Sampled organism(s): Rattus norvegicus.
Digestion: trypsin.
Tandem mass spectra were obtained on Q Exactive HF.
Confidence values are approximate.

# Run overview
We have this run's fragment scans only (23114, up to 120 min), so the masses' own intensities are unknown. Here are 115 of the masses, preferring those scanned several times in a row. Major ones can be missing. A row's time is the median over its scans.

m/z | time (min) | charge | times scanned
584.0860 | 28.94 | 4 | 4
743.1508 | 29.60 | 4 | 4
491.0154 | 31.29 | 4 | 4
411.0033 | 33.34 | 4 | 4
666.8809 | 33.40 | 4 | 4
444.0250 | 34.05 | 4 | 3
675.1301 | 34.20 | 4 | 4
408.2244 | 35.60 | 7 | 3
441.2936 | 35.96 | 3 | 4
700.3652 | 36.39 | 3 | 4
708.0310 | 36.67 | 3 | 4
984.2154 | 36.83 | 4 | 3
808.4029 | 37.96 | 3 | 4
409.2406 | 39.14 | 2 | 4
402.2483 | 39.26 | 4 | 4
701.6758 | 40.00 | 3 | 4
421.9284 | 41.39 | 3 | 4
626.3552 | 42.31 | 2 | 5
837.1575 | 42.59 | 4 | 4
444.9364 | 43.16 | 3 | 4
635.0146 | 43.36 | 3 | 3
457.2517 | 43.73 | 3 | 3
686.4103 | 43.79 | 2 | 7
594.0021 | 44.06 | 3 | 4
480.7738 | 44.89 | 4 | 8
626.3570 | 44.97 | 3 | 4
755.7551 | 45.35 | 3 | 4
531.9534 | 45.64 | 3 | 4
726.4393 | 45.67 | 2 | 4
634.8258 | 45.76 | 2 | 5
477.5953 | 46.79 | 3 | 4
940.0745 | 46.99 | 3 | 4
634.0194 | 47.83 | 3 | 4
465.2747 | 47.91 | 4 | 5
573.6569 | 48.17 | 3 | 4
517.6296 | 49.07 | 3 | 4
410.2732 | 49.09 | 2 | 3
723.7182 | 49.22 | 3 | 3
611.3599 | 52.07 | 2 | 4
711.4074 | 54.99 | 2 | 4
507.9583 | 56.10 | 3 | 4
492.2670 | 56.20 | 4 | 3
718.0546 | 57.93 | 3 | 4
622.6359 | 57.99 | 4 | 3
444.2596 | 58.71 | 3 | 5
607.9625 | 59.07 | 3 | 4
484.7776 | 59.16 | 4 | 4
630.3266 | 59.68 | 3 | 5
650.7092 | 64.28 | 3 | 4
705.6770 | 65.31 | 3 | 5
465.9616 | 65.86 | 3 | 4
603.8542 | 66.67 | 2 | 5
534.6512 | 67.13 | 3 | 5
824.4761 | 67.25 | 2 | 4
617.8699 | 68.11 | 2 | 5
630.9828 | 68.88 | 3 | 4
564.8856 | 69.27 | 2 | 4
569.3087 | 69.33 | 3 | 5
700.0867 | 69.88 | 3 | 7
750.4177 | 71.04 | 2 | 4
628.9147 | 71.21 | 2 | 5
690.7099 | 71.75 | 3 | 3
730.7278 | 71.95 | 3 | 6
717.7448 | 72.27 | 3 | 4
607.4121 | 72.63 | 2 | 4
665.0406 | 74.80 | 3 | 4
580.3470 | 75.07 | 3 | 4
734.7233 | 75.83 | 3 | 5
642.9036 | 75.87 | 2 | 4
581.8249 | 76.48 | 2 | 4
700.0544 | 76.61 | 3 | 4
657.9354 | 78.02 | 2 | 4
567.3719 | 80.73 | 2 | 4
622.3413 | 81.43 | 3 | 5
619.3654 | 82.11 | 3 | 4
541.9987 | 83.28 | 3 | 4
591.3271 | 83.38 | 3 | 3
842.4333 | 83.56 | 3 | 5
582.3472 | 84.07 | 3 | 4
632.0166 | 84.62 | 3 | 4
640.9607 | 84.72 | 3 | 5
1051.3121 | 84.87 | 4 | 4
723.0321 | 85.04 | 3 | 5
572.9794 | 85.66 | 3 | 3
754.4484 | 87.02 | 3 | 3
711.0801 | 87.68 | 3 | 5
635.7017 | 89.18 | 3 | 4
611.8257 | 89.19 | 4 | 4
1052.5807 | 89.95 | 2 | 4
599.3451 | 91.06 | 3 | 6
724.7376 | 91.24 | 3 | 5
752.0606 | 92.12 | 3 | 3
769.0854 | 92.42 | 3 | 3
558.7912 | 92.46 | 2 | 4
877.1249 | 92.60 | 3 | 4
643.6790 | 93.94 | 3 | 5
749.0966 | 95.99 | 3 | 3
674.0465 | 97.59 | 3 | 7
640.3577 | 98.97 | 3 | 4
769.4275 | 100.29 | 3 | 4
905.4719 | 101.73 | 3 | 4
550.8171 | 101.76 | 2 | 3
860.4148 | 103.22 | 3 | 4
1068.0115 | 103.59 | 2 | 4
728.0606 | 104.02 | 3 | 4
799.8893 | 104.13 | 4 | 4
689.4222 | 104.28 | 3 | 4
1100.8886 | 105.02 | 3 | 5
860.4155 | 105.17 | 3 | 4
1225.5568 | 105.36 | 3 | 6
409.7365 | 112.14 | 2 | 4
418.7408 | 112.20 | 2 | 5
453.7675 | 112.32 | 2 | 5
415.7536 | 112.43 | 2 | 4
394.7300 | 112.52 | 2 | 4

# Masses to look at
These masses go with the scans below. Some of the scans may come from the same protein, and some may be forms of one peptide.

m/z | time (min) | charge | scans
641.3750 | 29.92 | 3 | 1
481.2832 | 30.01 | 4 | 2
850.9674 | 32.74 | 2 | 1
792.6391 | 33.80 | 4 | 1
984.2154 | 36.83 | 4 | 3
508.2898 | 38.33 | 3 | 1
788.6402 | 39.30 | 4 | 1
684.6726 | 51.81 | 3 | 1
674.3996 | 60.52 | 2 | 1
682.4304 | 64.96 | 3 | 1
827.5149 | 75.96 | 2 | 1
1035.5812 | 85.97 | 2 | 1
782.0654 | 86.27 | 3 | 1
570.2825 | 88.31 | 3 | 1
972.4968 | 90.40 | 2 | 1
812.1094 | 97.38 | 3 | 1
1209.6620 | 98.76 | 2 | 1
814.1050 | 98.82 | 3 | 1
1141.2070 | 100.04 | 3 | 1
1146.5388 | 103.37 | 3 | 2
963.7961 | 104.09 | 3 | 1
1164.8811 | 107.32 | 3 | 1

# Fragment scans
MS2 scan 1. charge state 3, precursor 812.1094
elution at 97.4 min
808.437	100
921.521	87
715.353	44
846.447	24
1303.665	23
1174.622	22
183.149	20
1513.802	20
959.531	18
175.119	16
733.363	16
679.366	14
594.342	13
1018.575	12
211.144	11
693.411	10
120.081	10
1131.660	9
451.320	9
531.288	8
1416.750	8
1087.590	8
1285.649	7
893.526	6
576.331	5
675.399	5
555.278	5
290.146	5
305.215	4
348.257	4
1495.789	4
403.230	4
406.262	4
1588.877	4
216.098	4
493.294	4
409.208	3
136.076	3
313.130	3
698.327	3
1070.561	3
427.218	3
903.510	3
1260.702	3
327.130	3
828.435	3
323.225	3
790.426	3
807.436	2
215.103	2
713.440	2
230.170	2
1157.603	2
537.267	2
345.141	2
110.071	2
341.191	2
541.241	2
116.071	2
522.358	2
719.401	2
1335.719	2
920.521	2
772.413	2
Peak labels: 175.119 [y_1], 290.146 [y_2], 403.230 [y_3], 531.288 [y_4], 733.363 [y_5], 846.447 [y_6], 959.531 [y_7], 1087.590 [y_8], 1174.622 [y_9], 1303.665 [y_10], 1416.750 [y_11], 1513.802 [y_12], 406.262 [b_1], 493.294 [b_2], 594.342 [b_3], 693.411 [b_4], 808.437 [b_5], 921.521 [b_6], 1018.575 [b_7], 1131.660 [b_8], 1260.702 [b_9], 1588.877 [b_12], 715.353 [y_5-H2O], 828.435 [y_6-H2O], 1070.561 [y_8-NH3], 1157.603 [y_9-NH3], 1285.649 [y_10-H2O], 1495.789 [y_12-H2O], 576.331 [b_3-H2O], 675.399 [b_4-H2O], 790.426 [b_5-H2O], 903.510 [b_6-H2O], 893.526 [a_6], 183.149 [int. LP-CO], 211.144 [int. LP], 215.103 [int. VD], 216.098 [int. SQ], 327.130 [int. ESQ-H2O], 345.141 [int. ESQ], 427.218 [int. PIES], 555.278 [int. PIESQ], 305.215 [cleaved tag]
Candidate: (tmtpro)-TSTVDLPIESQLLW(ox)QLDR
Confidence: 0.90
Protein: Heat shock 70 kDa protein 4 (Hspa4, O88600)

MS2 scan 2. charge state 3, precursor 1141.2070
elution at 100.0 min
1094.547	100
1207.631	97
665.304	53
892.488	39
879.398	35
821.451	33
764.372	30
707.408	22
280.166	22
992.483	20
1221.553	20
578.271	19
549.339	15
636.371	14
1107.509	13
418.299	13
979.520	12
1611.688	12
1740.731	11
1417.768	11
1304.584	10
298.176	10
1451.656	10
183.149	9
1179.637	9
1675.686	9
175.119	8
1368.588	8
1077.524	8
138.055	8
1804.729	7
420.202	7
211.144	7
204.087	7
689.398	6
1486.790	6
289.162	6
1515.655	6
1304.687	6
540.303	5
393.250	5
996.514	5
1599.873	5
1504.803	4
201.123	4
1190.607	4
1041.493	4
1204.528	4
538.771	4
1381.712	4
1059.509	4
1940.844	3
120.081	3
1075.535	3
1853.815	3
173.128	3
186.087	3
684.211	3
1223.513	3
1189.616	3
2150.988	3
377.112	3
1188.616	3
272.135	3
Peak labels: 175.119 [y_1], 289.162 [y_2], 420.202 [y_3], 578.271 [y_5], 665.304 [y_6], 764.372 [y_7], 879.398 [y_8], 992.483 [y_9], 1107.509 [y_10], 1221.553 [y_11], 1368.588 [y_12], 1515.655 [y_13], 1675.686 [y_14], 1804.729 [y_15], 418.299 [b_1], 549.339 [b_2], 636.371 [b_3], 707.408 [b_4], 821.451 [b_5], 892.488 [b_6], 979.520 [b_7], 1094.547 [b_8], 1207.631 [b_9], 1304.687 [b_10], 1417.768 [b_11], 1504.803 [b_12], 272.135 [y_2-NH3], 1204.528 [y_11-NH3], 1304.584 [y_12-CH4SO], 1451.656 [y_13-CH4SO], 1611.688 [y_14-CH4SO], 1740.731 [y_15-CH4SO], 1853.815 [y_16-CH4SO], 1940.844 [y_17-CH4SO], 2150.988 [y_19-CH4SO], 689.398 [b_4-H2O], 1077.524 [b_8-NH3], 1189.616 [b_9-H2O], 1190.607 [b_9-NH3], 1486.790 [b_12-H2O], 1599.873 [b_13-H2O], 1179.637 [a_9], 173.128 [int. LS-CO], 183.149 [int. LP-CO], 186.087 [int. AN], 201.123 [int. LS], 211.144 [int. LP], 280.166 [int. PLS-H2O], 298.176 [int. PLS], 377.112 [int. M(ox)ND], 540.303 [int. PLSIE], 120.081 [imm. F]
Candidate: (tmtpro)-LMSANASDLPLSIEC(cam)FM(ox)NDIDVSGTMNR
Confidence: 0.99
Protein: Heat shock 70 kDa protein 4 (Hspa4, O88600)

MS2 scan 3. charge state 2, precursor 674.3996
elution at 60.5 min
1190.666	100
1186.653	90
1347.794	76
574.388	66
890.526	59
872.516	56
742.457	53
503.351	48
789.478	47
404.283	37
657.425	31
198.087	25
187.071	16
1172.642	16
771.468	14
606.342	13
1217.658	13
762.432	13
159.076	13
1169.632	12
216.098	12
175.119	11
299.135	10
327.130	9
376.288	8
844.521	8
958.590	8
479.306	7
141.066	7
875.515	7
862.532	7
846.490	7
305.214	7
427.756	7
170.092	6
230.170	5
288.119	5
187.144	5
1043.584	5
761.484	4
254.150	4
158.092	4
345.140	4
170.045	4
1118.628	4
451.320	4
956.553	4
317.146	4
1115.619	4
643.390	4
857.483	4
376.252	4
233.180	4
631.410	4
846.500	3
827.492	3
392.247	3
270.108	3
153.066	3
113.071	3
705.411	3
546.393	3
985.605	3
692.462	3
Peak labels: 175.119 [y_1], 643.390 [y_6], 742.457 [y_7], 857.483 [y_8], 956.553 [y_9], 392.247 [b_1], 606.342 [b_3], 705.411 [b_4], 762.432 [b_5], 875.515 [b_6], 158.092 [y_1-NH3], 1347.794 [p], 305.214 [cleaved tag]
Candidate: (tmtpro)-SVDVGLQGLR
Confidence: 0.90
Protein: SEC14 domain and spectrin repeat-containing protein 1 (Sestd1, B5DFL9)

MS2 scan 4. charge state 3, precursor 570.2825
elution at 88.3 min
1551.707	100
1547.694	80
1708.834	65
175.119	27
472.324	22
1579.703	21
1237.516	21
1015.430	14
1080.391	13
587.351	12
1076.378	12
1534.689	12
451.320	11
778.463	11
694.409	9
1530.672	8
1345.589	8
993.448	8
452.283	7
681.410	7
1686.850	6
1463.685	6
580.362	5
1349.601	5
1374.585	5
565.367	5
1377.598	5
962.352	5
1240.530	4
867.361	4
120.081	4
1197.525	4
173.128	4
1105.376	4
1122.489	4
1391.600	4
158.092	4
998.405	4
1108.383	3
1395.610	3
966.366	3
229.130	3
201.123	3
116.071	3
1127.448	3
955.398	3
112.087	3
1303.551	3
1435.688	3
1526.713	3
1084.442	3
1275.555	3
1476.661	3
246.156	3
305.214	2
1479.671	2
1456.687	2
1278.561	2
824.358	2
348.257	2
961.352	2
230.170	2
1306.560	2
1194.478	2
Peak labels: 175.119 [y_1], 246.156 [y_2], 472.324 [y_4], 587.351 [y_5], 993.448 [y_8], 452.283 [b_1], 565.367 [b_2], 1122.489 [b_6], 1237.516 [b_7], 1463.685 [b_9], 158.092 [y_1-NH3], 229.130 [y_2-NH3], 1127.448 [y_9-NH3], 1240.530 [y_10-NH3], 1435.688 [a_9], 1708.834 [p], 112.087 [imm. R-NH3], 120.081 [imm. F], 305.214 [cleaved tag]
Candidate: (tmtpro)-FLEMC(cam)DDLLAR with a sodium ion in place of a proton (+21.982 Da); the site is not settled
Confidence: 0.90
Protein: Heat shock 70 kDa protein 4 (Hspa4, O88600)

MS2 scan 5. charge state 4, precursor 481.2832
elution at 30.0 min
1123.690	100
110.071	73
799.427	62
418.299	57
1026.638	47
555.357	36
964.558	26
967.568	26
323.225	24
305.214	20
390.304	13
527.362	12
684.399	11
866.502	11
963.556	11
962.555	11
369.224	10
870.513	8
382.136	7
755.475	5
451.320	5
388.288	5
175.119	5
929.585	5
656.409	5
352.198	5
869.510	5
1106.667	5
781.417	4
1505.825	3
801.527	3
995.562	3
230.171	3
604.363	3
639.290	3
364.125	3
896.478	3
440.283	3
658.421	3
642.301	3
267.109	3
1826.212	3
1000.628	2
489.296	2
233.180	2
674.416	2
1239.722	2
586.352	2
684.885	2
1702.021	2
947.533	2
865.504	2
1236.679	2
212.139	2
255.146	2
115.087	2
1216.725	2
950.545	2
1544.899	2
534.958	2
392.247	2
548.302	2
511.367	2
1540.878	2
Peak labels: 175.119 [y_1], 369.224 [y_3], 801.527 [y_4], 929.585 [y_5], 1026.638 [y_6], 1123.690 [y_7], 418.299 [b_1], 555.357 [b_2], 684.399 [b_3], 799.427 [b_4], 896.478 [b_5], 255.146 [y_2-NH3], 352.198 [y_3-NH3], 1106.667 [y_7-NH3], 781.417 [b_4-H2O], 865.504 [b_10-H2O++], 390.304 [a_1], 527.362 [a_2], 656.409 [a_3], 267.109 [int. HE], 364.125 [int. HED-H2O], 382.136 [int. HED], 658.421 [int. PQK(tmtpro)], 755.475 [int. PPQK(tmtpro)], 110.071 [imm. H], 305.214 [cleaved tag]
Candidate: (tmtpro)-LHEDPPQK(tmtpro)PPR
Confidence: 0.99
Protein: Isoform 2 of Ankyrin repeat and sterile alpha motif domain-containing protein 1B (Anks1b, P0C6S7-2) (or a close relative)

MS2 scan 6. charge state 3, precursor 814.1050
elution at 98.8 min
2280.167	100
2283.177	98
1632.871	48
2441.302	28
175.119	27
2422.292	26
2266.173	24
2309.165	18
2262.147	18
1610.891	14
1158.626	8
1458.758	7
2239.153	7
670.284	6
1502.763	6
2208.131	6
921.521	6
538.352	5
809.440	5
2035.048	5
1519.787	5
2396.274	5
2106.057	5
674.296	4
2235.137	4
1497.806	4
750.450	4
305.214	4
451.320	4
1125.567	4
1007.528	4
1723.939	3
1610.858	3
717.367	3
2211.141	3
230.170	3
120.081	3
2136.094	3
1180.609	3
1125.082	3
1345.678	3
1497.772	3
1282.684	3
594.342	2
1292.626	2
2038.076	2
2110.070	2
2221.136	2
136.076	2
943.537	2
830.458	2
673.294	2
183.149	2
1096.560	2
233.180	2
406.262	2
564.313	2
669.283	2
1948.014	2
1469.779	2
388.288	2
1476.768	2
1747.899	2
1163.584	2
Against scan 1, this peptide measures about 5.99 Da heavier. The peaks in common include that scan's b_1, b_3 and y_1.
Peak labels: 175.119 [y_1], 717.367 [y_5], 830.458 [y_6], 943.537 [y_7], 1158.626 [y_9], 1497.806 [y_12], 1610.891 [y_13], 1747.899 [y_14], 1948.014 [y_16], 2035.048 [y_17], 406.262 [b_1], 594.342 [b_3], 1282.684 [b_9], 1497.772 [b_11], 1610.858 [b_12], 1723.939 [b_13], 2038.076 [b_15], 2266.173 [b_17], 1469.779 [a_11], 305.214 [cleaved tag]
Candidate: (tmtpro)-TSTVDLPIESQLLWQLDR plus a sodium ion in place of a proton (+21.982 Da), site not determined
Confidence: 0.90
Protein: Heat shock 70 kDa protein 4 (Hspa4, O88600)

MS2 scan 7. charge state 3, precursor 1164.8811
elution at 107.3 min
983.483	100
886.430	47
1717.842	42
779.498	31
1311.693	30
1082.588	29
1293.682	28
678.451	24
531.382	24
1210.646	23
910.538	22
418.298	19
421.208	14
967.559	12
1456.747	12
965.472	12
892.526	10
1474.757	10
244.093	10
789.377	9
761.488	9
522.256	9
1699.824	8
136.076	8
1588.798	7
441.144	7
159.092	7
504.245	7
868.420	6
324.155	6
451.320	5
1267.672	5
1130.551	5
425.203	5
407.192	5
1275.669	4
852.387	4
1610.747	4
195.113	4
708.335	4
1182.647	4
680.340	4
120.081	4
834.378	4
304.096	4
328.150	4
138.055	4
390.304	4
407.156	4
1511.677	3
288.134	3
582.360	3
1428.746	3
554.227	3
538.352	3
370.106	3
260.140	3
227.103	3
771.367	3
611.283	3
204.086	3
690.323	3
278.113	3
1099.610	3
Peak labels: 789.377 [y_7], 886.430 [y_8], 983.483 [y_9], 1130.551 [y_10], 418.298 [b_1], 531.382 [b_2], 678.451 [b_3], 779.498 [b_4], 910.538 [b_5], 967.559 [b_6], 1082.588 [b_7], 1210.646 [b_8], 1311.693 [b_9], 1474.757 [b_10], 1588.798 [b_11], 1717.842 [b_12], 771.367 [y_7-H2O], 868.420 [y_8-H2O], 965.472 [y_9-H2O], 761.488 [b_4-H2O], 892.526 [b_5-H2O], 1293.682 [b_9-H2O], 1456.747 [b_10-H2O], 1699.824 [b_12-H2O], 390.304 [a_1], 1182.647 [a_8], 195.113 [int. PP], 227.103 [int. PE], 244.093 [int. DQ], 260.140 [int. TW-CO], 278.113 [int. YN], 288.134 [int. TW], 304.096 [int. MGD], 324.155 [int. PPE], 328.150 [int. PET], 407.156 [int. YNE], 421.208 [int. PPPE], 425.203 [int. PPET], 522.256 [int. PPPET], 611.283 [int. PPETW], 708.335 [int. PPPETW], 120.081 [imm. F], 136.076 [imm. Y], 159.092 [imm. W]
Candidate: (tmtpro)-LIFTMGDQTYNEMGDVDQFPPPETWGSL
Confidence: 0.99
Protein: Golgi associated, gamma adaptin ear containing, ARF binding protein 1 (Gga1, A0A8I6GLY6)

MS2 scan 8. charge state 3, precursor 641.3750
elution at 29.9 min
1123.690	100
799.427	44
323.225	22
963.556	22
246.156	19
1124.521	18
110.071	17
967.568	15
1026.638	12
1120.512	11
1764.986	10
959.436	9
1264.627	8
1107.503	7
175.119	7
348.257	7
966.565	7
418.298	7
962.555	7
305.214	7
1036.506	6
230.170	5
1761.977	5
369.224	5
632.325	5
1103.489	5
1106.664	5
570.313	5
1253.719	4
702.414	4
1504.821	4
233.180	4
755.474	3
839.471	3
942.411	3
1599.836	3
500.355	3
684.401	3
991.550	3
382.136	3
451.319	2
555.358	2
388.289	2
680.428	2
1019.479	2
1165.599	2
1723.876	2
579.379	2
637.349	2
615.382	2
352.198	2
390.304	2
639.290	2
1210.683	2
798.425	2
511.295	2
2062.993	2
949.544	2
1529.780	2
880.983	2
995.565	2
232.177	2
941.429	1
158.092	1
The same neutral mass as scan 5, in a different charge state and at about the same time. The peaks in common include that scan's b_1, b_2, b_3, b_4, y_1, y_3, y_6 and y_7.
Peak labels: 175.119 [y_1], 369.224 [y_3], 1026.638 [y_6], 1123.690 [y_7], 1504.821 [y_10], 418.298 [b_1], 555.358 [b_2], 684.401 [b_3], 799.427 [b_4], 158.092 [y_1-NH3], 352.198 [y_3-NH3], 1106.664 [y_7-NH3], 390.304 [a_1], 382.136 [int. HED], 755.474 [int. PPQK(tmtpro)], 110.071 [imm. H], 305.214 [cleaved tag]
Candidate: (tmtpro)-LHEDPPQK(tmtpro)PPR
Confidence: 0.99
Protein: Isoform 2 of Ankyrin repeat and sterile alpha motif domain-containing protein 1B (Anks1b, P0C6S7-2) (or a close relative)

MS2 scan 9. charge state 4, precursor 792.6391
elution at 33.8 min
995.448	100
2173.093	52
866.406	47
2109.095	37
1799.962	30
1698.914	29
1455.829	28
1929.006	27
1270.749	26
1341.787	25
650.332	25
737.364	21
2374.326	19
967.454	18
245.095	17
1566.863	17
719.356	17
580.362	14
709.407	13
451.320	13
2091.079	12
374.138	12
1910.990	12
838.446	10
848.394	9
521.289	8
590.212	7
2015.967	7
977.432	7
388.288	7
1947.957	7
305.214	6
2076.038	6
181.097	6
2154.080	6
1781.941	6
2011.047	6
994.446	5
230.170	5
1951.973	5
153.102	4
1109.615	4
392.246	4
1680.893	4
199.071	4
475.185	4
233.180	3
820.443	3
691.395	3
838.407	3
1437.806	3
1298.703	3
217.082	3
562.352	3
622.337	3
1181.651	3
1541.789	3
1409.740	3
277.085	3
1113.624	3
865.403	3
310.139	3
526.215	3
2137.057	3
Peak labels: 451.320 [y_1], 580.362 [y_2], 709.407 [y_3], 838.446 [y_4], 1270.749 [y_5], 1341.787 [y_6], 1455.829 [y_7], 1698.914 [y_9], 1799.962 [y_10], 1929.006 [y_11], 2076.038 [y_12], 2173.093 [y_13], 392.246 [b_1], 521.289 [b_2], 650.332 [b_3], 737.364 [b_4], 866.406 [b_5], 995.448 [b_6], 562.352 [y_2-H2O], 691.395 [y_3-H2O], 820.443 [y_4-H2O], 1437.806 [y_7-H2O], 1566.863 [y_8-NH3], 1680.893 [y_9-H2O], 1781.941 [y_10-H2O], 1910.990 [y_11-H2O], 2109.095 [y_13-CH4SO], 719.356 [b_4-H2O], 848.394 [b_5-H2O], 977.432 [b_6-H2O], 622.337 [a_3], 838.407 [a_5], 967.454 [a_6], 199.071 [int. ES-H2O], 217.082 [int. ES], 245.095 [int. PM(ox)], 277.085 [int. M(ox)E], 374.138 [int. EPM(ox)], 475.185 [int. PM(ox)ET], 590.212 [int. PM(ox)ETD], 305.214 [cleaved tag]
Candidate: (tmtpro)-SEESEEPM(ox)ETDQNAK(tmtpro)EEEK(tmtpro)
Confidence: 0.99
Protein: Heat shock 70 kDa protein 4 (Hspa4, O88600)

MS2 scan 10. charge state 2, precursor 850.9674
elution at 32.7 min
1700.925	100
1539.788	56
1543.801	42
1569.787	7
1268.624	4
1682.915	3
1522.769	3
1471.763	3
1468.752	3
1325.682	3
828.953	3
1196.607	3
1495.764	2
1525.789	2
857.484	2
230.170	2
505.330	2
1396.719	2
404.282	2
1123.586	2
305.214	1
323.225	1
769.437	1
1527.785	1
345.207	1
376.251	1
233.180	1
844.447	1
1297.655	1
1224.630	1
Peak labels: 769.437 [y_5], 1196.607 [y_9], 1297.655 [y_10], 404.282 [b_1], 505.330 [b_2], 1700.925 [p], 305.214 [cleaved tag]
Candidate: (tmtpro)-VTPQSDGSSSK(tmtpro)
Confidence: 0.90
Protein: Heat shock 70 kDa protein 4 (Hspa4, O88600)

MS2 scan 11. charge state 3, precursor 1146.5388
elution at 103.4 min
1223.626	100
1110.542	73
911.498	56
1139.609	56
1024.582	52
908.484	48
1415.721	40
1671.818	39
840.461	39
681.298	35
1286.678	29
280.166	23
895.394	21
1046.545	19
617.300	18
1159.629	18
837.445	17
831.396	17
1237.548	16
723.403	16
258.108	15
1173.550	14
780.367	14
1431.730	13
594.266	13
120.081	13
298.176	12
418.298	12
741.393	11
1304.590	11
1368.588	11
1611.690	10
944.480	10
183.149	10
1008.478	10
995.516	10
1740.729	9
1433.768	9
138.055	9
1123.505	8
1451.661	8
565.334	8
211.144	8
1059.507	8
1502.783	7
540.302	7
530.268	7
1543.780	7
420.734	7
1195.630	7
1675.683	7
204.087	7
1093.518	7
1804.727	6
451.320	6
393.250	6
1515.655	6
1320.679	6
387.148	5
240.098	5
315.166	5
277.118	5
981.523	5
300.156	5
Compared with scan 2, the neutral mass is about 16.00 Da heavier. Recurring here: scan 2's b_1, y_12, y_13, y_14 and y_15. Moved by the same mass: that scan's b_2 to 565.334, b_4 to 723.403, b_5 to 837.445, b_6 to 908.484, b_7 to 995.516.
Peak labels: 594.266 [y_5], 681.298 [y_6], 780.367 [y_7], 895.394 [y_8], 1008.478 [y_9], 1123.505 [y_10], 1237.548 [y_11], 1368.588 [y_12], 1515.655 [y_13], 1675.683 [y_14], 1804.727 [y_15], 418.298 [b_1], 565.334 [b_2], 723.403 [b_4], 837.445 [b_5], 908.484 [b_6], 995.516 [b_7], 1110.542 [b_8], 1223.626 [b_9], 1320.679 [b_10], 1433.768 [b_11], 530.268 [y_5-CH4SO], 617.300 [y_6-CH4SO], 831.396 [y_8-CH4SO], 944.480 [y_9-CH4SO], 1059.507 [y_10-CH4SO], 1173.550 [y_11-CH4SO], 1304.590 [y_12-CH4SO], 1451.661 [y_13-CH4SO], 1611.690 [y_14-CH4SO], 1740.729 [y_15-CH4SO], 1046.545 [b_8-CH4SO], 1093.518 [b_8-NH3], 1159.629 [b_9-CH4SO], 1502.783 [b_12-H2O], 1195.630 [a_9], 183.149 [int. LP-CO], 211.144 [int. LP], 280.166 [int. PLS-H2O], 298.176 [int. PLS], 540.302 [int. PLSIE], 120.081 [imm. F]
Candidate: (tmtpro)-LM(ox)SANASDLPLSIEC(cam)FMNDIDVSGTM(ox)NR
Confidence: 0.99
Protein: Heat shock 70 kDa protein 4 (Hspa4, O88600)

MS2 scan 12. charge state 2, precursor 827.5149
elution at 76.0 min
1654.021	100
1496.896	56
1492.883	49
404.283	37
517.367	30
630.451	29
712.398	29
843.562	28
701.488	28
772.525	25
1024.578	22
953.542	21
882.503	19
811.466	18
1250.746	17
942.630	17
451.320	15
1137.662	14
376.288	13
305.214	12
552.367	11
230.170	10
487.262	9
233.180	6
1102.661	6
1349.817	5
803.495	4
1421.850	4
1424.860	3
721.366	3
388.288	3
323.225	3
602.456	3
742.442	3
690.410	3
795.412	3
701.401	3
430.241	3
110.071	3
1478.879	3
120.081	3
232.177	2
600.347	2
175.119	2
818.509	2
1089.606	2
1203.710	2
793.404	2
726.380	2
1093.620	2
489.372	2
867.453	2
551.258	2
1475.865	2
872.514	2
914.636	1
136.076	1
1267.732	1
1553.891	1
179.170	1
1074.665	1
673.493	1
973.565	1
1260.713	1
Peak labels: 451.320 [y_1], 552.367 [y_2], 712.398 [y_3], 811.466 [y_4], 882.503 [y_5], 953.542 [y_6], 1024.578 [y_7], 1137.662 [y_8], 1250.746 [y_9], 404.283 [b_1], 517.367 [b_2], 630.451 [b_3], 701.488 [b_4], 772.525 [b_5], 843.562 [b_6], 942.630 [b_7], 1102.661 [b_8], 1203.710 [b_9], 376.288 [a_1], 489.372 [a_2], 602.456 [a_3], 673.493 [a_4], 914.636 [a_7], 1074.665 [a_8], 818.509 [p-H2O++], 1654.021 [p], 305.214 [cleaved tag]
Candidate: (tmtpro)-VLLAAAVC(cam)TK(tmtpro)
Confidence: 0.99
Protein: Coatomer subunit delta (Arcn1, Q66H80)

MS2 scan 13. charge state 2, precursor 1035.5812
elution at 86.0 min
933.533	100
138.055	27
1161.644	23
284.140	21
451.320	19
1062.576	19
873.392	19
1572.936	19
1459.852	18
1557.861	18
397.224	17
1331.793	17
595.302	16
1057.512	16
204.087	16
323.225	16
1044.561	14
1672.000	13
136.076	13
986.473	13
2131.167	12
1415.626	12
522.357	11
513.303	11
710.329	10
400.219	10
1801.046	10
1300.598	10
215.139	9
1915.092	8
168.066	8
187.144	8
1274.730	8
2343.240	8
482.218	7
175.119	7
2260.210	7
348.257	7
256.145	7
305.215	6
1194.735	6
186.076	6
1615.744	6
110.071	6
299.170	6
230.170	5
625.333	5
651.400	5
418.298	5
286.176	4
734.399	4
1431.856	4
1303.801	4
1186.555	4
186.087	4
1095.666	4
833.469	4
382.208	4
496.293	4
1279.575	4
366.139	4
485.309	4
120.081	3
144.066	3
Peak labels: 451.320 [y_1], 522.357 [y_2], 651.400 [y_3], 933.533 [y_6], 1062.576 [y_7], 1161.644 [y_8], 1274.730 [y_9], 1557.861 [y_11], 215.139 [b_2], 286.176 [b_3], 400.219 [b_4], 513.303 [b_5], 1044.561 [y_7-H2O], 382.208 [b_4-H2O], 187.144 [a_2], 485.309 [a_5], 299.170 [int. LAN], 397.224 [int. LPW], 496.293 [int. PWIV], 625.333 [int. PWIVE], 305.215 [cleaved tag]
Candidate: TLANLPWIVEPGQEAK(tmtpro)
Confidence: 0.99
Protein: Isoform 2 of Ankyrin repeat and sterile alpha motif domain-containing protein 1B (Anks1b, P0C6S7-2) (or a close relative)

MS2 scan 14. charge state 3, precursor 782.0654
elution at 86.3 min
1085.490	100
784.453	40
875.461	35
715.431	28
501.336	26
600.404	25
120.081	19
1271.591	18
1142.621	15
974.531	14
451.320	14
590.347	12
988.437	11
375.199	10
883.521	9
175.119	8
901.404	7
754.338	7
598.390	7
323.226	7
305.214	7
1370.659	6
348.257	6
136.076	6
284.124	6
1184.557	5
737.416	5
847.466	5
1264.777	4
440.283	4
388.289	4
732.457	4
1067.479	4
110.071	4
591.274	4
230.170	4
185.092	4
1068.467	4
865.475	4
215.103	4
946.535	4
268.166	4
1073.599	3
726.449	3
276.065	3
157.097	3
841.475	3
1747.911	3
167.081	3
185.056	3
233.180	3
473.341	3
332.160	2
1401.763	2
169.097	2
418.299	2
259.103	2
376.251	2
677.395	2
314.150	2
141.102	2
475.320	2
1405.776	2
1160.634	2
Peak labels: 175.119 [y_1], 375.199 [y_3], 591.274 [y_5], 754.338 [y_6], 901.404 [y_7], 988.437 [y_8], 1085.490 [y_9], 1184.557 [y_10], 1271.591 [y_11], 1370.659 [y_12], 501.336 [b_2], 600.404 [b_3], 715.431 [b_4], 875.461 [b_5], 974.531 [b_6], 1073.599 [b_7], 1160.634 [b_8], 1067.479 [y_9-H2O], 1068.467 [y_9-NH3], 1142.621 [b_8-H2O], 473.341 [a_2], 847.466 [a_5], 946.535 [a_6], 157.097 [int. PS-CO], 167.081 [int. PS-H2O], 185.092 [int. PS], 215.103 [int. VD], 276.065 [int. DC(cam)], 314.150 [int. PSF-H2O], 332.160 [int. PSF], 120.081 [imm. F], 136.076 [imm. Y], 305.214 [cleaved tag]
Candidate: (tmtpro)-PVVDC(cam)VVSVPSFYTDAER
Confidence: 0.99
Protein: Heat shock 70 kDa protein 4 (Hspa4, O88600)

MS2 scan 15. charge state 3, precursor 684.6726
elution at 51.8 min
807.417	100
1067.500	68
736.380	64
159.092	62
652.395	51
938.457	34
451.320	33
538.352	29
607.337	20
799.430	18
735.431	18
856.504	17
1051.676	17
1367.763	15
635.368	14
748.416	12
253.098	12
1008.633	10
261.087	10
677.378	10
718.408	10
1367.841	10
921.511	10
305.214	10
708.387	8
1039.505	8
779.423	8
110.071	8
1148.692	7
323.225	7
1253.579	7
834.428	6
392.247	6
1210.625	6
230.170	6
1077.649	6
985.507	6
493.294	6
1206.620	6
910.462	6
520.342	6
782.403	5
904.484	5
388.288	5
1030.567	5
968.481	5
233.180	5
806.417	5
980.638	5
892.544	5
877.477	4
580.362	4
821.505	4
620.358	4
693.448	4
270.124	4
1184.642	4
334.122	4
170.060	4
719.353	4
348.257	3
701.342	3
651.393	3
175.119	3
Peak labels: 451.320 [y_1], 538.352 [y_2], 652.395 [y_3], 799.430 [y_4], 985.507 [y_5], 392.247 [b_1], 493.294 [b_2], 607.337 [b_3], 736.380 [b_4], 807.417 [b_5], 938.457 [b_6], 1067.500 [b_7], 1253.579 [b_8], 520.342 [y_2-H2O], 635.368 [y_3-NH3], 735.431 [y_4-CH4SO], 782.403 [y_4-NH3], 921.511 [y_5-CH4SO], 968.481 [y_5-NH3], 719.353 [b_4-NH3], 708.387 [a_4], 779.423 [a_5], 910.462 [a_6], 1039.505 [a_7], 334.122 [int. WM(ox)], 159.092 [imm. W], 305.214 [cleaved tag]
Candidate: (tmtpro)-STNEAMEWM(ox)NSK(tmtpro)
Confidence: 0.99
Protein: Heat shock 70 kDa protein 4 (Hspa4, O88600)

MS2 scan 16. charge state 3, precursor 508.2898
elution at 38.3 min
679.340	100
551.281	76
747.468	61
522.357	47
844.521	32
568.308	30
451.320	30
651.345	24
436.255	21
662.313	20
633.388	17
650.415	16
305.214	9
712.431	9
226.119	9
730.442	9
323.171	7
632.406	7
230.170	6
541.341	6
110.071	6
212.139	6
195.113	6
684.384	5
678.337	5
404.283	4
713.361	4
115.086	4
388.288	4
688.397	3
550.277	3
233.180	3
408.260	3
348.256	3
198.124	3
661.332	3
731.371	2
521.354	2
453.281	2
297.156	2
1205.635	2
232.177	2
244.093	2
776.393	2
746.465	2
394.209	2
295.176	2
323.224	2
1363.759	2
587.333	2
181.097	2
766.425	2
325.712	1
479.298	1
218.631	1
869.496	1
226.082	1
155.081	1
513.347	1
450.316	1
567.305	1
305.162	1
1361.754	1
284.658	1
Peak labels: 451.320 [y_1], 522.357 [y_2], 650.415 [y_3], 325.712 [y_3++], 747.468 [y_4], 844.521 [y_5], 436.255 [b_1], 551.281 [b_2], 679.340 [b_3], 776.393 [b_4], 632.406 [y_3-H2O], 633.388 [y_3-NH3], 730.442 [y_4-NH3], 661.332 [b_3-H2O], 662.313 [b_3-NH3], 408.260 [a_1], 651.345 [a_3], 195.113 [int. PP], 198.124 [int. QP-CO], 226.119 [int. QP], 244.093 [int. DQ], 297.156 [int. PQA], 323.171 [int. QPP], 394.209 [int. PPQA], 305.214 [cleaved tag]
Candidate: (tmtpro)-MDQPPQAK(tmtpro)
Confidence: 0.99
Protein: Heat shock 70 kDa protein 4 (Hspa4, O88600)

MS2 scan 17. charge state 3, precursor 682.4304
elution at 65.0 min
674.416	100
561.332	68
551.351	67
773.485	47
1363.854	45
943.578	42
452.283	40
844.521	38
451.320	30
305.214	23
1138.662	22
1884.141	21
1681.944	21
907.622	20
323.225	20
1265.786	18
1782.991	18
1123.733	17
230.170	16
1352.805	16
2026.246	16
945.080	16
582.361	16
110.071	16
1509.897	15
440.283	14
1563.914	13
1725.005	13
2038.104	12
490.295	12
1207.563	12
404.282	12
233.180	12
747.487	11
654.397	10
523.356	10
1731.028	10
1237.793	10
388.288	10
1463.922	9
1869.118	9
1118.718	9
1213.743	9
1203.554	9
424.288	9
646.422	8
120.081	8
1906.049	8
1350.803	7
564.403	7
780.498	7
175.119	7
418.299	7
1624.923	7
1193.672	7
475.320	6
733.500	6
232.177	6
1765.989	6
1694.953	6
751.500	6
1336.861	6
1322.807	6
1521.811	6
Peak labels: 451.320 [y_1], 582.361 [y_2], 780.498 [y_4], 1138.662 [y_7], 404.282 [b_1], 475.320 [b_2], 907.622 [b_3], 1118.718 [b_5], 1265.786 [b_6], 1463.922 [b_8], 551.351 [b_5-NH3++], 674.416 [b_7-NH3++], 1237.793 [a_6], 120.081 [imm. F], 305.214 [cleaved tag]
Candidate: (tmtpro)-VAK(tmtpro)PNFVVMK(tmtpro)
Confidence: 0.99
Protein: N-alpha-acetyltransferase 35, NatC auxiliary subunit (Naa35, Q6DKG0)

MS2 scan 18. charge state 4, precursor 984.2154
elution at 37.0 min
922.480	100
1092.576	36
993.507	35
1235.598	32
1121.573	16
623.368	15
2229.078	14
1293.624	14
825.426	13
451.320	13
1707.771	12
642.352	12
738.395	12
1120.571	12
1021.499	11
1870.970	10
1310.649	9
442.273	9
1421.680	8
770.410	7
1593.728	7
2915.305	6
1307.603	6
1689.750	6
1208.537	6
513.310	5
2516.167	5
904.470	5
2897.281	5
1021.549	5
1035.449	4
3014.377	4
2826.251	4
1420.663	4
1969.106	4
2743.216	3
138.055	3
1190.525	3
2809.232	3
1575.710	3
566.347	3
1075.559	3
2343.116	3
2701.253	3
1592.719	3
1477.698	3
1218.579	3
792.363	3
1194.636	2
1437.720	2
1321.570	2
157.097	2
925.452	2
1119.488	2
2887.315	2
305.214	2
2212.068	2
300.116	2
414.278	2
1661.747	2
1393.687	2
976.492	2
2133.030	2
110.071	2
Peak labels: 451.320 [y_1], 566.347 [y_2], 623.368 [y_3], 738.395 [y_4], 825.426 [y_5], 922.480 [y_6], 1021.549 [y_7], 1092.576 [y_8], 442.273 [b_1], 513.310 [b_2], 642.352 [b_3], 770.410 [b_4], 1021.499 [b_7], 1120.571 [b_8], 1235.598 [b_9], 1477.698 [b_12], 1592.719 [b_13], 904.470 [y_6-H2O], 1075.559 [y_8-NH3], 1218.579 [b_9-NH3], 1575.710 [b_13-NH3], 1689.750 [b_14-NH3], 414.278 [a_1], 993.507 [a_7], 300.116 [int. PSD], 110.071 [imm. H], 305.214 [cleaved tag], 1121.573 [b_8 isotope]
Candidate: (tmtpro)-HAEQN(-nh3)GPVDGQGDNPGTQAAEHGADTAVPSDGDK(tmtpro)
Confidence: 0.70
Protein: Heat shock 70 kDa protein 4 (Hspa4, O88600), if the peptide is right

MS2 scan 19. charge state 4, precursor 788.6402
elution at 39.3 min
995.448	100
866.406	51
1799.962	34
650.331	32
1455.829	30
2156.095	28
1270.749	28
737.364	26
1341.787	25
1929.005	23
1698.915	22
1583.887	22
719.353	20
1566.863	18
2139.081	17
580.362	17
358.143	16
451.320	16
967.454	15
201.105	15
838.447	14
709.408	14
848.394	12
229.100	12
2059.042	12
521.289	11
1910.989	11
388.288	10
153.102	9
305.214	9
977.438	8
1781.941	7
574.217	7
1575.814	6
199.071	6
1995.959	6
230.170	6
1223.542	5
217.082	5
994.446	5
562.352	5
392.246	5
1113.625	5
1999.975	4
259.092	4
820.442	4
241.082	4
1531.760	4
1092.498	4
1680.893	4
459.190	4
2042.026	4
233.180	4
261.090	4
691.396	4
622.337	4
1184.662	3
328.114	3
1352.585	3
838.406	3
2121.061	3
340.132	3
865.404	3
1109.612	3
Compared with scan 9, the neutral mass is about 16.00 Da lighter. Recurring here: that scan's y_3, y_4, y_5, y_6, y_7, y_9, y_10 and y_11.
Peak labels: 451.320 [y_1], 580.362 [y_2], 709.408 [y_3], 838.447 [y_4], 1270.749 [y_5], 1341.787 [y_6], 1455.829 [y_7], 1583.887 [y_8], 1698.915 [y_9], 1799.962 [y_10], 1929.005 [y_11], 392.246 [b_1], 521.289 [b_2], 650.331 [b_3], 737.364 [b_4], 866.406 [b_5], 995.448 [b_6], 1092.498 [b_7], 1223.542 [b_8], 1352.585 [b_9], 562.352 [y_2-H2O], 691.396 [y_3-H2O], 820.442 [y_4-H2O], 1566.863 [y_8-NH3], 1680.893 [y_9-H2O], 1781.941 [y_10-H2O], 1910.989 [y_11-H2O], 2042.026 [y_12-H2O], 2139.081 [y_13-H2O], 719.353 [b_4-H2O], 848.394 [b_5-H2O], 977.438 [b_6-H2O], 622.337 [a_3], 838.406 [a_5], 967.454 [a_6], 199.071 [int. ES-H2O], 201.105 [int. PM-CO], 217.082 [int. ES], 229.100 [int. PM], 241.082 [int. EE-H2O], 259.092 [int. EE], 261.090 [int. ME], 340.132 [int. EPM-H2O], 358.143 [int. EPM], 459.190 [int. PMET], 574.217 [int. PMETD], 305.214 [cleaved tag]
Candidate: (tmtpro)-SEESEEPMETDQNAK(tmtpro)EEEK(tmtpro)
Confidence: 0.99
Protein: Heat shock 70 kDa protein 4 (Hspa4, O88600)

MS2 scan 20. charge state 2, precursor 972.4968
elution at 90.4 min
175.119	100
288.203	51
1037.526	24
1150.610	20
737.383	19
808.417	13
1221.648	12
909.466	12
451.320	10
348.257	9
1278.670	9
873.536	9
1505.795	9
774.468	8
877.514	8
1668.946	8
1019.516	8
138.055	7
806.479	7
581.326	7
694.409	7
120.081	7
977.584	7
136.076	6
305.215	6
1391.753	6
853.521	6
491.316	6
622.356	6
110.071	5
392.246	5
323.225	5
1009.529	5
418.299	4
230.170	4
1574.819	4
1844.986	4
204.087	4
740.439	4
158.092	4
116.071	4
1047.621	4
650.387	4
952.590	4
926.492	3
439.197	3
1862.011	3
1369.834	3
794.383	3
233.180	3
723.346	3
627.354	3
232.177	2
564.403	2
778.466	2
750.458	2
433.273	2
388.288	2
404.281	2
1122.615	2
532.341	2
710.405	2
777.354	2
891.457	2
Peak labels: 175.119 [y_1], 288.203 [y_2], 439.197 [y_3], 723.346 [y_6], 794.383 [y_7], 392.246 [b_1], 491.316 [b_2], 622.356 [b_3], 737.383 [b_4], 808.417 [b_5], 909.466 [b_6], 1037.526 [b_7], 1150.610 [b_8], 1221.648 [b_9], 1278.670 [b_10], 1391.753 [b_11], 1505.795 [b_12], 158.092 [y_1-NH3], 777.354 [y_7-NH3], 891.457 [b_6-H2O], 1019.516 [b_7-H2O], 1009.529 [a_7], 1122.615 [a_8], 305.215 [cleaved tag]
Candidate: (tmtpro)-SVMDATQIAGLNC(triox)LR
Confidence: 0.90
Protein: Heat shock 70 kDa protein 4 (Hspa4, O88600)

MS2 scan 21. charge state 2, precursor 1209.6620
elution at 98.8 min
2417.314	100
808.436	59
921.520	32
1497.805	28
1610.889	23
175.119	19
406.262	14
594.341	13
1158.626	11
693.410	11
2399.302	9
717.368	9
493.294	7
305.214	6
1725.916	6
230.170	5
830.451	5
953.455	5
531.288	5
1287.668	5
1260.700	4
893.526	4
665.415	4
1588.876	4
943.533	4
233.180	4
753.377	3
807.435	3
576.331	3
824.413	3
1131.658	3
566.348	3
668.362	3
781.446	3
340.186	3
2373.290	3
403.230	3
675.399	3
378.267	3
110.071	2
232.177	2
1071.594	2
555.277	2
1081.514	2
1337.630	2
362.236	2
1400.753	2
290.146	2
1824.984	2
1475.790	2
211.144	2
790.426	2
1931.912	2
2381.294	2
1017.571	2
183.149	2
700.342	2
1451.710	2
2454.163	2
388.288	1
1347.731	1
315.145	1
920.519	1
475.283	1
Relative to scan 1, the neutral mass is about 16.00 Da lighter. Shared peaks include that scan's b_6, b_8, b_9, b_12, y_1, y_2, y_3 and y_4. Moved by the same mass: that scan's y_5 to 717.368, y_6 to 830.451, y_7 to 943.533, y_8 to 1071.594, y_9 to 1158.626.
Peak labels: 175.119 [y_1], 290.146 [y_2], 403.230 [y_3], 531.288 [y_4], 717.368 [y_5], 830.451 [y_6], 943.533 [y_7], 1071.594 [y_8], 1158.626 [y_9], 1287.668 [y_10], 1400.753 [y_11], 1497.805 [y_12], 1610.889 [y_13], 1725.916 [y_14], 1824.984 [y_15], 406.262 [b_1], 493.294 [b_2], 594.341 [b_3], 693.410 [b_4], 808.436 [b_5], 921.520 [b_6], 1131.658 [b_8], 1260.700 [b_9], 1347.731 [b_10], 1475.790 [b_11], 1588.876 [b_12], 700.342 [y_5-NH3], 475.283 [b_2-H2O], 576.331 [b_3-H2O], 675.399 [b_4-H2O], 790.426 [b_5-H2O], 378.267 [a_1], 566.348 [a_3], 665.415 [a_4], 893.526 [a_6], 183.149 [int. LP-CO], 211.144 [int. LP], 315.145 [int. WQ], 340.186 [int. PIE], 555.277 [int. PIESQ], 668.362 [int. PIESQL], 305.214 [cleaved tag]
Candidate: (tmtpro)-TSTVDLPIESQLLWQLDR
Confidence: 0.99
Protein: Heat shock 70 kDa protein 4 (Hspa4, O88600)

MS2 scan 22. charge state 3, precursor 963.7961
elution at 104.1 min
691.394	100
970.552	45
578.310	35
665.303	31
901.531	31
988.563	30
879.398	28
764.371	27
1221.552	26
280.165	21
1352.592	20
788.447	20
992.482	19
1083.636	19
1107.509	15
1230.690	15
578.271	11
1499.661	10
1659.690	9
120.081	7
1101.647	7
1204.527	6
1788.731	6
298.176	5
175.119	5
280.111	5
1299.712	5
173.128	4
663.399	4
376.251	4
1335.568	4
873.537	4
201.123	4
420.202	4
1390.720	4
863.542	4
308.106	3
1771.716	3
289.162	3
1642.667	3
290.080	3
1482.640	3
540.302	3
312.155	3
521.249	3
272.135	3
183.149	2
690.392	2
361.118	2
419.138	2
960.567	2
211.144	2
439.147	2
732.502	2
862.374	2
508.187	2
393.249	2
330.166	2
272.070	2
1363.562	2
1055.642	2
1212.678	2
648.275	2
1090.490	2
Against scan 2, this peptide measures about 532.23 Da lighter. Recurring here: scan 2's y_3, y_5, y_6, y_7, y_8, y_9, y_10 and y_11.
Peak labels: 175.119 [y_1], 289.162 [y_2], 420.202 [y_3], 521.249 [y_4], 578.271 [y_5], 665.303 [y_6], 764.371 [y_7], 879.398 [y_8], 992.482 [y_9], 1107.509 [y_10], 1221.552 [y_11], 1352.592 [y_12], 1499.661 [y_13], 1659.690 [y_14], 1788.731 [y_15], 376.251 [b_1], 578.310 [b_3], 691.394 [b_4], 788.447 [b_5], 901.531 [b_6], 988.563 [b_7], 1101.647 [b_8], 1230.690 [b_9], 1390.720 [b_10], 272.135 [y_2-NH3], 648.275 [y_6-NH3], 862.374 [y_8-NH3], 1090.490 [y_10-NH3], 1204.527 [y_11-NH3], 1335.568 [y_12-NH3], 1482.640 [y_13-NH3], 1642.667 [y_14-NH3], 1771.716 [y_15-NH3], 970.552 [b_7-H2O], 1083.636 [b_8-H2O], 1212.678 [b_9-H2O], 663.399 [a_4], 873.537 [a_6], 960.567 [a_7], 173.128 [int. LS-CO], 183.149 [int. LP-CO], 201.123 [int. LS], 211.144 [int. LP], 272.070 [int. EC(cam)-H2O], 280.111 [int. C(cam)F-CO], 280.165 [int. PLS-H2O], 290.080 [int. EC(cam)], 298.176 [int. PLS], 308.106 [int. C(cam)F], 312.155 [int. SIE-H2O], 330.166 [int. SIE], 361.118 [int. MND], 439.147 [int. C(cam)FM], 508.187 [int. FMND], 540.302 [int. PLSIE], 120.081 [imm. F]
Candidate: (tmtpro)-ASDLPLSIEC(cam)FMNDIDVSGTMNR
Confidence: 0.99
Protein: Heat shock 70 kDa protein 4 (Hspa4, O88600)

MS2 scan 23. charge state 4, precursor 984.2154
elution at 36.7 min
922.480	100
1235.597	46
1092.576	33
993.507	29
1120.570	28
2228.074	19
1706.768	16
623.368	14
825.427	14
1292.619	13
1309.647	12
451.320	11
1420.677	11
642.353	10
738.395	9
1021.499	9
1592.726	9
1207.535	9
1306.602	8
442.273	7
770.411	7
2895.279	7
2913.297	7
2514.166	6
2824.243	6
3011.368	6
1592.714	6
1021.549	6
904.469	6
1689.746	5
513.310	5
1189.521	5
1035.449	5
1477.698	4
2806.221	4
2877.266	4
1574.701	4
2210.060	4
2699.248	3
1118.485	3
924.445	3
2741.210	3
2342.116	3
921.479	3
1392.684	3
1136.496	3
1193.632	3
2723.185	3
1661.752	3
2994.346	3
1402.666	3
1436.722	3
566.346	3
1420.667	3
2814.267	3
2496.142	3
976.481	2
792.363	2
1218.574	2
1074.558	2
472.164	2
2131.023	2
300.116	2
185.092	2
Peak labels: 451.320 [y_1], 566.346 [y_2], 623.368 [y_3], 738.395 [y_4], 825.427 [y_5], 922.480 [y_6], 1021.549 [y_7], 1092.576 [y_8], 1193.632 [y_9], 1436.722 [y_12], 2131.023 [y_19], 2228.074 [y_20], 2342.116 [y_21], 2514.166 [y_23], 2699.248 [y_25], 2814.267 [y_26], 442.273 [b_1], 513.310 [b_2], 642.353 [b_3], 770.411 [b_4], 924.445 [b_6], 1021.499 [b_7], 1120.570 [b_8], 1235.597 [b_9], 1292.619 [b_10], 1420.677 [b_11], 1477.698 [b_12], 1592.726 [b_13], 1706.768 [b_14], 2741.210 [b_25], 2913.297 [b_27], 904.469 [y_6-H2O], 2210.060 [y_20-H2O], 2496.142 [y_23-H2O], 1218.574 [b_9-NH3], 1402.666 [b_11-H2O], 1574.701 [b_13-H2O], 1689.746 [b_14-NH3], 2723.185 [b_25-H2O], 2824.243 [b_26-H2O], 2895.279 [b_27-H2O], 2994.346 [b_28-H2O], 993.507 [a_7], 1392.684 [a_11], 185.092 [int. PS], 300.116 [int. PSD], 472.164 [int. PSDGD]
Candidate: (tmtpro)-HAEQN(-nh3)GPVDGQGDNPGTQAAEHGADTAVPSDGDK(tmtpro)
Confidence: 0.70
Protein: Heat shock 70 kDa protein 4 (Hspa4, O88600), if the peptide is right

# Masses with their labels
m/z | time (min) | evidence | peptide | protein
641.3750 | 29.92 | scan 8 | (tmtpro)-LHEDPPQK(tmtpro)PPR | Anks1b (or a close relative)
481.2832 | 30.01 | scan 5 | (tmtpro)-LHEDPPQK(tmtpro)PPR | Anks1b (or a close relative)
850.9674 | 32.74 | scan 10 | (tmtpro)-VTPQSDGSSSK(tmtpro) | Hspa4
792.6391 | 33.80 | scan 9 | (tmtpro)-SEESEEPM(ox)ETDQNAK(tmtpro)EEEK(tmtpro) | Hspa4
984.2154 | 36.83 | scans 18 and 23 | (tmtpro)-HAEQN(-nh3)GPVDGQGDNPGTQAAEHGADTAVPSDGDK(tmtpro) (uncertain) | Hspa4, if the peptide is right
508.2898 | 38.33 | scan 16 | (tmtpro)-MDQPPQAK(tmtpro) | Hspa4
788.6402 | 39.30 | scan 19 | (tmtpro)-SEESEEPMETDQNAK(tmtpro)EEEK(tmtpro) | Hspa4
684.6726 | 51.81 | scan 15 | (tmtpro)-STNEAMEWM(ox)NSK(tmtpro) | Hspa4
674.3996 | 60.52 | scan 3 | (tmtpro)-SVDVGLQGLR | Sestd1
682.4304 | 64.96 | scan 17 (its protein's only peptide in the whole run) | (tmtpro)-VAK(tmtpro)PNFVVMK(tmtpro) | Naa35 (rests on one peptide)
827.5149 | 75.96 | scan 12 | (tmtpro)-VLLAAAVC(cam)TK(tmtpro) | Arcn1
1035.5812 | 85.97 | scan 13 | TLANLPWIVEPGQEAK(tmtpro) | Anks1b (or a close relative)
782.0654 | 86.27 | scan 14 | (tmtpro)-PVVDC(cam)VVSVPSFYTDAER | Hspa4
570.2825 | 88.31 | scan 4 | (tmtpro)-FLEMC(cam)DDLLAR, carrying a sodium ion in place of a proton (+21.982 Da) at an undetermined site | Hspa4
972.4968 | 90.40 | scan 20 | (tmtpro)-SVMDATQIAGLNC(triox)LR | Hspa4
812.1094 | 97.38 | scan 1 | (tmtpro)-TSTVDLPIESQLLW(ox)QLDR | Hspa4
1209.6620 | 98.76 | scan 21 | (tmtpro)-TSTVDLPIESQLLWQLDR | Hspa4
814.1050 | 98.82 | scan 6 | (tmtpro)-TSTVDLPIESQLLWQLDR plus a sodium ion in place of a proton (+21.982 Da), site not determined | Hspa4
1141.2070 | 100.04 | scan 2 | (tmtpro)-LMSANASDLPLSIEC(cam)FM(ox)NDIDVSGTMNR | Hspa4
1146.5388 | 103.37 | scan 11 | (tmtpro)-LM(ox)SANASDLPLSIEC(cam)FMNDIDVSGTM(ox)NR | Hspa4
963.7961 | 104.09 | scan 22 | (tmtpro)-ASDLPLSIEC(cam)FMNDIDVSGTMNR | Hspa4
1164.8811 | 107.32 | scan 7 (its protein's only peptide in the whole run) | (tmtpro)-LIFTMGDQTYNEMGDVDQFPPPETWGSL | Gga1 (rests on one peptide)

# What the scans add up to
- Scans 1, 2, 4, 6, 9, 10, 11, 14, 15, 16, 19, 20, 21 and 22: 10 peptides of Heat shock 70 kDa protein 4 (Hspa4, O88600). These scans cover residues 136-153, 155-169, 276-303, 306-316, 467-477, 503-521, 561-568, 574-591 and 737-748 of its 840 residues. Scans 18 and 23 may belong here too.
- Scans 5, 8 and 13: 2 peptides of Isoform 2 of Ankyrin repeat and sterile alpha motif domain-containing protein 1B (Anks1b, P0C6S7-2). These scans cover residues 173-183 and 399-414 of its 426 residues. Each could also come from a close relative.